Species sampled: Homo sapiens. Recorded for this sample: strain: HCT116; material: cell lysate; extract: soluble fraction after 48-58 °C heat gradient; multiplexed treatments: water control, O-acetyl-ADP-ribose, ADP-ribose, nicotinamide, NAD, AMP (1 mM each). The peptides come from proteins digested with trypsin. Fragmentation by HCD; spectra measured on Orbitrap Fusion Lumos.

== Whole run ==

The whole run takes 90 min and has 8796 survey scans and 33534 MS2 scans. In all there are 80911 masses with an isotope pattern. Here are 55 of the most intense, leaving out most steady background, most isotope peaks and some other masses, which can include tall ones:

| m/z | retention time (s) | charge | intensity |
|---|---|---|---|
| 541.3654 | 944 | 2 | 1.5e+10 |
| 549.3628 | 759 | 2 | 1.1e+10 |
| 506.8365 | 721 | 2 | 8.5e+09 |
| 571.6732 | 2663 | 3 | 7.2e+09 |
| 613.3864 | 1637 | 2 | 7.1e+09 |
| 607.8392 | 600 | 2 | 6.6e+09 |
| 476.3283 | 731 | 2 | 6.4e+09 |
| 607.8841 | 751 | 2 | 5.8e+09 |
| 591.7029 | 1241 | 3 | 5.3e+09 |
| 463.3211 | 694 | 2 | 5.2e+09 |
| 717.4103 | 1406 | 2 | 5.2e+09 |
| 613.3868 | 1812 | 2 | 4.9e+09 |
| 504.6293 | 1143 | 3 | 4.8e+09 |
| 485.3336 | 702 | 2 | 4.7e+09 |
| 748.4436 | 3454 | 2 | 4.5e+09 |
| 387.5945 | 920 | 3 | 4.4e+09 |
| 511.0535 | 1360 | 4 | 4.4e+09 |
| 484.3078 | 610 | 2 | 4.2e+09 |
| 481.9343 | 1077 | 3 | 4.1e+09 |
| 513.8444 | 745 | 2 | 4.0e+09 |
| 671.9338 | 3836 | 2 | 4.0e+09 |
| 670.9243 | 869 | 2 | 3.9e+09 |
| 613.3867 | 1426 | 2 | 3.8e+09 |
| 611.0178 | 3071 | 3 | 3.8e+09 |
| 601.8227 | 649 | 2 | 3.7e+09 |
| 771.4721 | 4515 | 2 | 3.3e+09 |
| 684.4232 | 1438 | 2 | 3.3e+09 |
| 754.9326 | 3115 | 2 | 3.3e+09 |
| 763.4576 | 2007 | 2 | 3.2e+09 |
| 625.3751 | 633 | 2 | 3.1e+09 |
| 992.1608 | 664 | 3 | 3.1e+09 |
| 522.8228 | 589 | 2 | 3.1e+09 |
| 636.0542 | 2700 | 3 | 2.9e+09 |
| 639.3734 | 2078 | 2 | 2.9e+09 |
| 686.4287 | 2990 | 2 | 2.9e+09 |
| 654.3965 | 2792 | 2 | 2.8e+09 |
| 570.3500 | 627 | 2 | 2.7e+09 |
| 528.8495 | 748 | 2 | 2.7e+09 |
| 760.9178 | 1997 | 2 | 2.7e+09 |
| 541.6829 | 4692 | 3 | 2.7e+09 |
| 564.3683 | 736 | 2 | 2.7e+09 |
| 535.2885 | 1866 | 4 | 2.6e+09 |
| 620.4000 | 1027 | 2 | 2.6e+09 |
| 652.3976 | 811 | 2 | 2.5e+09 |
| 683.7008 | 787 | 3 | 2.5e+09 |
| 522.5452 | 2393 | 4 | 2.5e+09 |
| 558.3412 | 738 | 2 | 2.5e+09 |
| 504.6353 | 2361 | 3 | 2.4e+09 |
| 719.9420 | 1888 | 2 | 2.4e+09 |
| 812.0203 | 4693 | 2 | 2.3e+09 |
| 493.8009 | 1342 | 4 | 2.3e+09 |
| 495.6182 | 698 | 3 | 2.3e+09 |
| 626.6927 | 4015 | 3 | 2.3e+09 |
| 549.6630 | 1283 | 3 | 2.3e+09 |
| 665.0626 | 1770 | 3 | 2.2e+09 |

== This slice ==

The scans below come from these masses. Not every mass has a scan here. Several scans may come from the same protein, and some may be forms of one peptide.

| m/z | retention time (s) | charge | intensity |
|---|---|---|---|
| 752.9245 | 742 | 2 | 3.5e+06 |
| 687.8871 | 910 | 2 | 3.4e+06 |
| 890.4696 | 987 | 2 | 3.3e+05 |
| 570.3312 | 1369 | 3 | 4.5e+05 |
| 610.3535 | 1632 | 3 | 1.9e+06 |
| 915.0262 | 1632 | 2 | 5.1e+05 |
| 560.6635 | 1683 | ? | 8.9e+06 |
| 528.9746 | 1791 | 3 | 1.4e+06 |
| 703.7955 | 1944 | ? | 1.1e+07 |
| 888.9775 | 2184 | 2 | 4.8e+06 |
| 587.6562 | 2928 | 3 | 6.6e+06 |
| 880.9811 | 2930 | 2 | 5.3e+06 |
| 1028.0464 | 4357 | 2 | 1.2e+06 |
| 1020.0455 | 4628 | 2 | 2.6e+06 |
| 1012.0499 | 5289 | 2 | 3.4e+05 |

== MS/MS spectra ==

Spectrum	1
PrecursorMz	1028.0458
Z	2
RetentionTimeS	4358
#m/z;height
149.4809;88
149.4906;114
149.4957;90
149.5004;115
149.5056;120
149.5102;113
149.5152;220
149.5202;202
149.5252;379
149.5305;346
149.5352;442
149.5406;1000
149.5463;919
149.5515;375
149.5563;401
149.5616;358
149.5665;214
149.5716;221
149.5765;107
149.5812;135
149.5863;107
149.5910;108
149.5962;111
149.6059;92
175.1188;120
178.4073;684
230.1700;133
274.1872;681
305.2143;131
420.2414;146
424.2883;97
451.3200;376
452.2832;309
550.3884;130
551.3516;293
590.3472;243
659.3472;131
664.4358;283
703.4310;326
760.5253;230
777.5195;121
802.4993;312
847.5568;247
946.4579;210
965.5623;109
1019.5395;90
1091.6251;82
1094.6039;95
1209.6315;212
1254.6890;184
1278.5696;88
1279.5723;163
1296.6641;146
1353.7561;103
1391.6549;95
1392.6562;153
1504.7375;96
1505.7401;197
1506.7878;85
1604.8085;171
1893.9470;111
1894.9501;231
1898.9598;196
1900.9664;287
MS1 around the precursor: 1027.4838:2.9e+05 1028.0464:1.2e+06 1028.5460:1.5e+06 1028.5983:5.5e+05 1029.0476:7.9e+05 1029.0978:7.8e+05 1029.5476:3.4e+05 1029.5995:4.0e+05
Best candidate: [+304.2071]-FVLINW[+31.9898]TGEGVNDVR (probable, 90%)
Source protein: Drebrin-like protein (DBNL, Q9UJU6)
Explained peaks: y1 at 175.1188; y2 at 274.1872; tag ion at 305.2143; a1 at 424.2883; b1 at 452.2832; b2 at 551.3516; y6 at 659.3472; b3 at 664.4358; b4 at 777.5195; y9 at 946.4579; p-17^2 at 1019.5395; b6-18 at 1091.6251; y11 at 1278.5696; y12 at 1391.6549; y12 13C at 1392.6562; y13 at 1504.7375

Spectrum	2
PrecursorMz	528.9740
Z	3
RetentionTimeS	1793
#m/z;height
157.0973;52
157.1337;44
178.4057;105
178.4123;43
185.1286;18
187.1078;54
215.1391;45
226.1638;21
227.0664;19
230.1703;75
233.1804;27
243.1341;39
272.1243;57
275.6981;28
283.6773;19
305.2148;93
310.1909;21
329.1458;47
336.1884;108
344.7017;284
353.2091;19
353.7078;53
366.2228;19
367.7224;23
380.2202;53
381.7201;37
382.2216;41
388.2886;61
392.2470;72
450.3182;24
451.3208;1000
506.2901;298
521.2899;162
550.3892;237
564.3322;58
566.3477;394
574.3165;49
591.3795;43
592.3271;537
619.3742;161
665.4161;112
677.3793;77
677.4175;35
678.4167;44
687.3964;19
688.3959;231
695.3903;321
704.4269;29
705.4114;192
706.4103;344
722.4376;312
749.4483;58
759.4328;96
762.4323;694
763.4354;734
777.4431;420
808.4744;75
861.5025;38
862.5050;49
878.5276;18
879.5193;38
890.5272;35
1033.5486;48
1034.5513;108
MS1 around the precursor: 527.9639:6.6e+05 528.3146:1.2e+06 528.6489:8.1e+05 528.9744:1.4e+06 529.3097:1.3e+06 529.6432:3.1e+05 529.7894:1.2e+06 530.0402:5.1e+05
Best candidate: [+304.2071]-SNLSALEDK[+304.2071] (secure, 99%)
Source protein: Transport and Golgi organization protein 6 homolog (TANGO6, Q9C0B7)
Explained peaks: internal AL-28 at 157.1337; internal AL at 185.1286; internal LE-28 at 215.1391; y1^2 at 226.1638; internal LE at 243.1341; y2^2 at 283.6773; tag ion at 305.2148; b1 at 392.2470; y1 at 451.3208; b2 at 506.2901; y2 at 566.3477; a3 at 591.3795; b3 at 619.3742; y3-18 at 677.3793; b4-18 at 688.3959; y3 at 695.3903; b4 at 706.4103; a5 at 749.4483; b5-18 at 759.4328; b5 at 777.4431; y4 at 808.4744; y5-18 at 861.5025; y5 at 879.5193; b6 at 890.5272

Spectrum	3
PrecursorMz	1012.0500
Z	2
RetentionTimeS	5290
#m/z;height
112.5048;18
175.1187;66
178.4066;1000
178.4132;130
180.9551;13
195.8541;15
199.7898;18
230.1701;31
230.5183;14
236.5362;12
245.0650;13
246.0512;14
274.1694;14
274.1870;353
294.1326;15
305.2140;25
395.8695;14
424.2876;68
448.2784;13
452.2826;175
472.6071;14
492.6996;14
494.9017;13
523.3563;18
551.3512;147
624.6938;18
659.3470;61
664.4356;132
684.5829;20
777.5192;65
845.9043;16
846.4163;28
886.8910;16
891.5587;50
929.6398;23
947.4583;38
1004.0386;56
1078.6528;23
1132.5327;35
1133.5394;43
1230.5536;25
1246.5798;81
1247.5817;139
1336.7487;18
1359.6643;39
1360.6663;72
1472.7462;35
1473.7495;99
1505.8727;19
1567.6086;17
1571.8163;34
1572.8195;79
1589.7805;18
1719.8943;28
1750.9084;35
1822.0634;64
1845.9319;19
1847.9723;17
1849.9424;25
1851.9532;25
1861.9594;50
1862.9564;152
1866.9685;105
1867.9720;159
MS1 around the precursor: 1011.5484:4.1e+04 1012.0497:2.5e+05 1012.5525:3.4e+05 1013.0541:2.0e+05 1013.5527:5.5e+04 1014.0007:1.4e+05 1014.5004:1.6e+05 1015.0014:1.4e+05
Relative to scan 1, this peptide measures about 31.99 Da lighter. The peaks in common include that scan's b1, b2, b3, b4, y1, y2 and y6. Moved by the same mass: scan 1's y11 to 1246.5798, y12 to 1359.6643, y13 to 1472.7462.
Best candidate: [+304.2071]-FVLINWTGEGVNDVR (secure, 99%)
Source protein: Drebrin-like protein (DBNL, Q9UJU6)
Explained peaks: y1 at 175.1187; y2 at 274.1870; tag ion at 305.2140; a1 at 424.2876; b1 at 452.2826; a2 at 523.3563; b2 at 551.3512; y6 at 659.3470; b3 at 664.4356; b4 at 777.5192; b5 at 891.5587; y10 at 1132.5327; y10 13C at 1133.5394; y11 at 1246.5798; y12 at 1359.6643; y13 at 1472.7462; y14 at 1571.8163

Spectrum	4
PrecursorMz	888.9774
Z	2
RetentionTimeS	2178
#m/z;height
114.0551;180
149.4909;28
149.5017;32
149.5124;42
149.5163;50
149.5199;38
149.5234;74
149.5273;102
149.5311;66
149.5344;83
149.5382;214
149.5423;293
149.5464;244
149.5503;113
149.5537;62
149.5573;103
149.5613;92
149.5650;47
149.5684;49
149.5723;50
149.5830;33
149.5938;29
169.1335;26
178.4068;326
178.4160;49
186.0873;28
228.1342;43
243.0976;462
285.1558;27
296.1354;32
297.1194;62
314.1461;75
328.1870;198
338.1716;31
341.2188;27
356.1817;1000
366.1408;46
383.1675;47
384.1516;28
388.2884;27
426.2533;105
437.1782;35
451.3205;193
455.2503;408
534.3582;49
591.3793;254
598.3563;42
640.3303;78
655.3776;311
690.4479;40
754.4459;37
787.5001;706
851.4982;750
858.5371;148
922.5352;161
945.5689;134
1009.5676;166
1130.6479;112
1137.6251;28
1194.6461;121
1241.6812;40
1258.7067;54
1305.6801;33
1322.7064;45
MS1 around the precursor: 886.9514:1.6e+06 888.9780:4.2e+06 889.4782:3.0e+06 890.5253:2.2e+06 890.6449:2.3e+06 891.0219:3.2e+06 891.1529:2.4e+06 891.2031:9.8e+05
Best candidate: [+42.0106]-AELVQGQSAPVGM[+15.9949]K[+304.2071] (secure, 99%)
Source protein: Far upstream element-binding protein 3 (FUBP3, Q96I24)
Explained peaks: b1 at 114.0551; internal QG at 186.0873; internal VQ at 228.1342; b2 at 243.0976; internal VQG at 285.1558; internal QGQ at 314.1461; a3 at 328.1870; b3-18 at 338.1716; internal LVQ at 341.2188; b3 at 356.1817; y1 at 451.3205; b4 at 455.2503; y2-64 at 534.3582; y3-64 at 591.3793; y2 at 598.3563; b6 at 640.3303; y3 at 655.3776; y4-64 at 690.4479; y4 at 754.4459; y5-64 at 787.5001; y5 at 851.4982; y6-64 at 858.5371; y6 at 922.5352; y7-64 at 945.5689; y7 at 1009.5676; y9-64 at 1130.6479; y8 at 1137.6251; y9 at 1194.6461; y10-64 at 1258.7067; y10-17 at 1305.6801; y10 at 1322.7064

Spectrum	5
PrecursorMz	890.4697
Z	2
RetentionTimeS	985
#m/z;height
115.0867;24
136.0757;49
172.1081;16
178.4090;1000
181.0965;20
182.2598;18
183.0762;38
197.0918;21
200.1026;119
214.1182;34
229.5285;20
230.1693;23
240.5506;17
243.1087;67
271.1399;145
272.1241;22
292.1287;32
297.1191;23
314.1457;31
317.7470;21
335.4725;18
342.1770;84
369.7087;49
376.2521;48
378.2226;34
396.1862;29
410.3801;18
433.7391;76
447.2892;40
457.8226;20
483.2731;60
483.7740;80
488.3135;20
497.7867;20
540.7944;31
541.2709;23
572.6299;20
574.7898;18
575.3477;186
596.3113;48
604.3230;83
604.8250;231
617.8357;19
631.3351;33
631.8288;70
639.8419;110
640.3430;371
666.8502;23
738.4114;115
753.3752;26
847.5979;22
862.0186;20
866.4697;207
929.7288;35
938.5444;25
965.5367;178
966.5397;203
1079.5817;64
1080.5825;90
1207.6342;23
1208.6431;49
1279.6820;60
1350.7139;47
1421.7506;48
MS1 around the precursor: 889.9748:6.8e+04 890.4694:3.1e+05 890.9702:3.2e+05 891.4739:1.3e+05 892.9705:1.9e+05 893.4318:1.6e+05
Best candidate: [+304.2071]-AAQYQVNQAAAAQAA (secure, 99%)
Source protein: Muscleblind-like protein 1 (MBNL1, Q9NR56)
Explained peaks: imm(Y) at 136.0757; y3-18 at 271.1399; y3-17 at 272.1241; y4-18 at 342.1770; b1 at 376.2521; b2 at 447.2892; b3 at 575.3477; b4 at 738.4114; b5 at 866.4697; b6 at 965.5367; b6 13C at 966.5397; b7 at 1079.5817; b8 at 1207.6342

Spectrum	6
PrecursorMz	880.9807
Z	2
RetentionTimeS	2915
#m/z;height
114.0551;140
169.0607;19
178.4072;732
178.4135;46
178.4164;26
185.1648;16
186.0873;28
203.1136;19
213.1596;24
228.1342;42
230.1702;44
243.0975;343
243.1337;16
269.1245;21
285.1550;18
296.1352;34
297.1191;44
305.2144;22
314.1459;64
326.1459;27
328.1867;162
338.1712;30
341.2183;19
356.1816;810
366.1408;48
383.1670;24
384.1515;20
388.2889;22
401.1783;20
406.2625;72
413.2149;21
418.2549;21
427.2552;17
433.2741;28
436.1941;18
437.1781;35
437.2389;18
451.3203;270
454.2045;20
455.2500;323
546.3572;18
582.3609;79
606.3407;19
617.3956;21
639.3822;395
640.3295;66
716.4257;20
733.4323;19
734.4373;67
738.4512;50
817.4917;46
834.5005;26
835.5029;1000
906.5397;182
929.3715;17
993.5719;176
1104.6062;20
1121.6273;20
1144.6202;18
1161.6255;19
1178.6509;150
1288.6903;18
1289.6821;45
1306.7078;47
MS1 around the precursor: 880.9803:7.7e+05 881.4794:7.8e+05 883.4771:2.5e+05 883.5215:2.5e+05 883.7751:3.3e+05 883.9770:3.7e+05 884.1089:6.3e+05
Against scan 4, this peptide measures about 15.99 Da lighter. Recurring here: that scan's b1, b2, b3, b4, b6 and y1. Moved by the same mass: that scan's y2 to 582.3609, y3 to 639.3822, y4 to 738.4512, y5 to 835.5029, y6 to 906.5397.
Best candidate: [+42.0106]-AELVQGQSAPVGMK[+304.2071] (secure, 99%)
Source protein: Far upstream element-binding protein 3 (FUBP3, Q96I24)
Explained peaks: b1 at 114.0551; internal LV-28 at 185.1648; internal QG at 186.0873; internal LV at 213.1596; internal VQ at 228.1342; b2 at 243.0975; internal EL at 243.1337; internal VQG at 285.1550; tag ion at 305.2144; internal QGQ at 314.1459; a3 at 328.1867; b3-18 at 338.1712; internal LVQ at 341.2183; b3 at 356.1816; internal QGQS at 401.1783; internal VQGQ at 413.2149; a4 at 427.2552; b4-18 at 437.2389; y1 at 451.3203; b4 at 455.2500; y2 at 582.3609; y3 at 639.3822; b6 at 640.3295; y4 at 738.4512; y5 at 835.5029; y6 at 906.5397; y7 at 993.5719; y8-17 at 1104.6062; y8 at 1121.6273; y9-17 at 1161.6255; y9 at 1178.6509; y10-18 at 1288.6903; y10-17 at 1289.6821; y10 at 1306.7078

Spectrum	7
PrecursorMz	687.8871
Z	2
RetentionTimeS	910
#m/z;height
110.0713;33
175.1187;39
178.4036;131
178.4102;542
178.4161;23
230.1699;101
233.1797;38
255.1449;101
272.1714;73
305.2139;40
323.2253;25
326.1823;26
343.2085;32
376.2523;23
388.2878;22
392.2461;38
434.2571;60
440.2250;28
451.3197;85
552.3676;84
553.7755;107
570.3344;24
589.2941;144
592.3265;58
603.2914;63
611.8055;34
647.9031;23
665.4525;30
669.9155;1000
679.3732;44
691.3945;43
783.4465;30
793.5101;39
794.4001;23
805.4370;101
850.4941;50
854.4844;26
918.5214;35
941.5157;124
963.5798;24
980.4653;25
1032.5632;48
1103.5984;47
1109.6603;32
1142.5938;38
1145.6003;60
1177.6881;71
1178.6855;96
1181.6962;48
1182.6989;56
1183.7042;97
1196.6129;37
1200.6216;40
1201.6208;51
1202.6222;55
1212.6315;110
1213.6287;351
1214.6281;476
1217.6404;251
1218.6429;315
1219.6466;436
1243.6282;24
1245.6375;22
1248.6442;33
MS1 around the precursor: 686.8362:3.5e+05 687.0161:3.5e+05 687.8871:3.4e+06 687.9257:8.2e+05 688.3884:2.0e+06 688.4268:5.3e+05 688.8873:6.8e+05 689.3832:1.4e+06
Best candidate: [+304.2071]-ESAVNLNAPR (probable, 90%)
Source protein: FYVE, RhoGEF and PH domain-containing protein 4 (FGD4, Q96M96)
Explained peaks: y1 at 175.1187; y2-17 at 255.1449; y2 at 272.1714; tag ion at 305.2139; y3-17 at 326.1823; y3 at 343.2085; b1 at 434.2571; y4-17 at 440.2250; y5 at 570.3344; b3 at 592.3265; p-17^2 at 679.3732; b4 at 691.3945; y7 at 783.4465; b5 at 805.4370; y8 at 854.4844; b6 at 918.5214; y9 at 941.5157; b7 at 1032.5632; b8 at 1103.5984

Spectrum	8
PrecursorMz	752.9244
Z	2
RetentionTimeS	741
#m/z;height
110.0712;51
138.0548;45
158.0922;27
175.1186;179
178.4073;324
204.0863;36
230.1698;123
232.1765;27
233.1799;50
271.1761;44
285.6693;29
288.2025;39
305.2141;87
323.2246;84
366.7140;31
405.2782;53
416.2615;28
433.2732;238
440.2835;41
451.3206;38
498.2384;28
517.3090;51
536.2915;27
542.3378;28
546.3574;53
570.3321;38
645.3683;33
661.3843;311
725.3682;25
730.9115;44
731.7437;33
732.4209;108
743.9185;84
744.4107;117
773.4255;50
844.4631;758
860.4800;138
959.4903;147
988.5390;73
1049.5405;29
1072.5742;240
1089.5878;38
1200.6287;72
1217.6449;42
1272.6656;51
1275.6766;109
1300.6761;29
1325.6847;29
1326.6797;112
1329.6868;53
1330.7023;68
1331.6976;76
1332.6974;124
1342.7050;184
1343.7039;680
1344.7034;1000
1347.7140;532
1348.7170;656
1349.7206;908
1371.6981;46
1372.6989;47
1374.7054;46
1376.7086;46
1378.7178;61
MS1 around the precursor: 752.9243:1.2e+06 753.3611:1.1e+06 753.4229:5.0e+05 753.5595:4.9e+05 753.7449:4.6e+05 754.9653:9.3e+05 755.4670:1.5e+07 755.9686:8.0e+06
Best candidate: [+304.2071]-QLDAQQTQLR (secure, 99%)
Source protein: DNA excision repair protein ERCC-5 (ERCC5, P28715)
Explained peaks: y1-17 at 158.0922; y1 at 175.1186; y2-17 at 271.1761; y2 at 288.2025; tag ion at 305.2141; a1 at 405.2782; y3 at 416.2615; b1 at 433.2732; y4 at 517.3090; b2 at 546.3574; y5 at 645.3683; b3 at 661.3843; b4 at 732.4209; p-18^2 at 743.9185; p-17^2 at 744.4107; y6 at 773.4255; y7 at 844.4631; b5 at 860.4800; y8 at 959.4903; b6 at 988.5390; y9 at 1072.5742; b7 at 1089.5878; b8-17 at 1200.6287; b8 at 1217.6449

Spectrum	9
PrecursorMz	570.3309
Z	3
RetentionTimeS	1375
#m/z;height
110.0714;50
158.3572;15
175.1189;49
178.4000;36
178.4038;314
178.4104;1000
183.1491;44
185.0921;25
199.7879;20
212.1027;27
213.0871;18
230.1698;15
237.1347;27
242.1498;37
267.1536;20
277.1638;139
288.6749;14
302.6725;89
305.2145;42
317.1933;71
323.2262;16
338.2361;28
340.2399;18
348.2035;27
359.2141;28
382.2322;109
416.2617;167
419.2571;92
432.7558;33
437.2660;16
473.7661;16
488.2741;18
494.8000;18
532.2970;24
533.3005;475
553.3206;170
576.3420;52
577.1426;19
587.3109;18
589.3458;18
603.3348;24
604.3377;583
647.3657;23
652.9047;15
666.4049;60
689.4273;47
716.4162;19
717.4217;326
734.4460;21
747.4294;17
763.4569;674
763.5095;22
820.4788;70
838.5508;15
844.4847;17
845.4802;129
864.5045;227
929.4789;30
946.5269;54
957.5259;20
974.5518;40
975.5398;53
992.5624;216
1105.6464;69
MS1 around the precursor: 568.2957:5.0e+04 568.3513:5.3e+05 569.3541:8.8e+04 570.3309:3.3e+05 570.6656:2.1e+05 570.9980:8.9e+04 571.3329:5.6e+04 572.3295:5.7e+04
Best candidate: [+304.2071]-NNALQTPLHVAAR (secure, 99%)
Source protein: Serine/threonine-protein phosphatase 6 regulatory ankyrin repeat subunit B (ANKRD44, Q8N8A2)
Explained peaks: imm(H) at 110.0714; y1 at 175.1189; internal HV at 237.1347; internal LQ at 242.1498; y5^2 at 277.1638; tag ion at 305.2145; y3 at 317.1933; internal PLH at 348.2035; y7^2 at 382.2322; y4 at 416.2617; b1 at 419.2571; y8^2 at 432.7558; y9-17^2 at 488.2741; b2 at 533.3005; y5 at 553.3206; a3 at 576.3420; b3-17 at 587.3109; internal PLHVAA at 589.3458; b3 at 604.3377; b9^2 at 647.3657; y6 at 666.4049; a4 at 689.4273; b4 at 717.4217; y7 at 763.4569; b5 at 845.4802; y8 at 864.5045; b6 at 946.5269; y9-18 at 974.5518; y9-17 at 975.5398; y9 at 992.5624; y10 at 1105.6464

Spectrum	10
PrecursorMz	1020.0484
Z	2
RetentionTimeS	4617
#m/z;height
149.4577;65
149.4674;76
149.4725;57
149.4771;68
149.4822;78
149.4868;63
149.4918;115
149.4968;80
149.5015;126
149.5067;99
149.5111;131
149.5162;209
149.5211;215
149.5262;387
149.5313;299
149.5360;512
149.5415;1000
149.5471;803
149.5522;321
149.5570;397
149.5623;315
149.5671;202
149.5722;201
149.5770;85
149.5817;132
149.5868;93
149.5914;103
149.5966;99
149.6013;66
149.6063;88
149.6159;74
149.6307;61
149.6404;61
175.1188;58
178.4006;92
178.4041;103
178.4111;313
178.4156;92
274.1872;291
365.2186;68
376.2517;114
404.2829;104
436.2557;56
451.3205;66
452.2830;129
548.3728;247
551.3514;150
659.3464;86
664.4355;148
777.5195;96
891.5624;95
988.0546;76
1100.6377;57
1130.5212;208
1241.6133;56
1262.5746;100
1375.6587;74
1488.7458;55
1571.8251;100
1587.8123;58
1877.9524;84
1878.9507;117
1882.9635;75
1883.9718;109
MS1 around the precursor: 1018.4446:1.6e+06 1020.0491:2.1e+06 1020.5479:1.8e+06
Compared with scan 3, this peptide measures about 16.00 Da heavier. Recurring here: that scan's b1, b2, b3, b4, b5, y1, y2 and y6. Moved by the same mass: that scan's y11 to 1262.5746, y12 to 1375.6587, y13 to 1488.7458, y14 to 1587.8123.
Best candidate: [+304.2071]-FVLINW[+15.9949]TGEGVNDVR (favoured, 70%)
Source protein: Drebrin-like protein (DBNL, Q9UJU6), if the peptide is right
Explained peaks: y1 at 175.1188; y2 at 274.1872; b1 at 452.2830; b2 at 551.3514; y6 at 659.3464; b3 at 664.4355; b4 at 777.5195; b5 at 891.5624; y10-18 at 1130.5212; y11 at 1262.5746; y12 at 1375.6587; y13 at 1488.7458; y14 at 1587.8123

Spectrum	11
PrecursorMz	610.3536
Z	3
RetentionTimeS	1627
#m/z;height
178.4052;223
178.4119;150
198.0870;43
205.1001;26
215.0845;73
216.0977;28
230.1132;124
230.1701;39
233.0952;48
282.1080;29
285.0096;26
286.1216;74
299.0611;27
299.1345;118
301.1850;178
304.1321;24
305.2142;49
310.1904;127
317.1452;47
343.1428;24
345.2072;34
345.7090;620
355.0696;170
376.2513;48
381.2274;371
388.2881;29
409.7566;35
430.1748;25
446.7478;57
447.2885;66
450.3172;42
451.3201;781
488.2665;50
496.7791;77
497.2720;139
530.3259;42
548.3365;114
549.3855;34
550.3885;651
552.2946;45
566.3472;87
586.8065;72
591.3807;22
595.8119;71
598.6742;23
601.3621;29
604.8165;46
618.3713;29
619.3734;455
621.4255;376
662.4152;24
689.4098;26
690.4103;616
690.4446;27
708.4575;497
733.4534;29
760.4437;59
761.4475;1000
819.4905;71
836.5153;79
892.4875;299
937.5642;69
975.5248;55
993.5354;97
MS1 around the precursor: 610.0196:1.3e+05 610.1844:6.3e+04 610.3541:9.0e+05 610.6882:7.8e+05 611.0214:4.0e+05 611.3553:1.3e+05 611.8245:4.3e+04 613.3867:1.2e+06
Best candidate: [+304.2071]-AATAAAMTQSAVK[+304.2071] (secure, 99%)
Source protein: Muscleblind-like protein 1 (MBNL1, Q9NR56)
Explained peaks: internal QS-18 at 198.0870; internal MT-28 at 205.1001; internal MT-18 at 215.0845; internal QS at 216.0977; internal TQ at 230.1132; internal MT at 233.0952; internal AMT-18 at 286.1216; internal TQS-18 at 299.1345; internal AMT at 304.1321; tag ion at 305.2142; internal TQS at 317.1452; b1 at 376.2513; y5-18^2 at 409.7566; b2 at 447.2885; y1 at 451.3201; b3-18 at 530.3259; b3 at 548.3365; y2 at 550.3885; a4 at 591.3807; b4-18 at 601.3621; b4 at 619.3734; y3 at 621.4255; a5 at 662.4152; b5 at 690.4103; y4-18 at 690.4446; y4 at 708.4575; a6 at 733.4534; b6 at 761.4475; y5-17 at 819.4905; y5 at 836.5153; b7 at 892.4875; y6 at 937.5642; b8-18 at 975.5248; b8 at 993.5354

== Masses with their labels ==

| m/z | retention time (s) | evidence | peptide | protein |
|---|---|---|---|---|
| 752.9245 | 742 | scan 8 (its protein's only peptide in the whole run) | [+304.2071]-QLDAQQTQLR | ERCC5 (rests on one peptide) |
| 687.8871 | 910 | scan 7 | [+304.2071]-ESAVNLNAPR | FGD4 |
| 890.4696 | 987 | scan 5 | [+304.2071]-AAQYQVNQAAAAQAA | MBNL1 |
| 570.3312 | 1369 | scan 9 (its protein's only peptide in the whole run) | [+304.2071]-NNALQTPLHVAAR | ANKRD44 (rests on one peptide) |
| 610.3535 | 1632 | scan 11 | [+304.2071]-AATAAAMTQSAVK[+304.2071] | MBNL1 |
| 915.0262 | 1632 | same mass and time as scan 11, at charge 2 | [+304.2071]-AATAAAMTQSAVK[+304.2071] | MBNL1 |
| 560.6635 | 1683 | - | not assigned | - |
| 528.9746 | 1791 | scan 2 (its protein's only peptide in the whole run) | [+304.2071]-SNLSALEDK[+304.2071] | TANGO6 (rests on one peptide) |
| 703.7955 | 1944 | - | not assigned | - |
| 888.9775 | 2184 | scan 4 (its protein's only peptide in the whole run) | [+42.0106]-AELVQGQSAPVGM[+15.9949]K[+304.2071] | FUBP3 (rests on one peptide) |
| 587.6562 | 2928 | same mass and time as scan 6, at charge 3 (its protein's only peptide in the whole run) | [+42.0106]-AELVQGQSAPVGMK[+304.2071] | FUBP3 (rests on one peptide) |
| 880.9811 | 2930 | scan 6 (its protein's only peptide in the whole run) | [+42.0106]-AELVQGQSAPVGMK[+304.2071] | FUBP3 (rests on one peptide) |
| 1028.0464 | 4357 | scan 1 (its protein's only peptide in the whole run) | [+304.2071]-FVLINW[+31.9898]TGEGVNDVR | DBNL (rests on one peptide) |
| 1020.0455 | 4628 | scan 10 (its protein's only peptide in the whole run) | [+304.2071]-FVLINW[+15.9949]TGEGVNDVR (uncertain) | DBNL, if the peptide is right (rests on one peptide) |
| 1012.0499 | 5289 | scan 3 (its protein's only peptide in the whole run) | [+304.2071]-FVLINWTGEGVNDVR | DBNL (rests on one peptide) |

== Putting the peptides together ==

- Scans 5 and 11: 2 peptides of Muscleblind-like protein 1 (MBNL1, Q9NR56). These scans cover residues 249-275 of its 388 residues.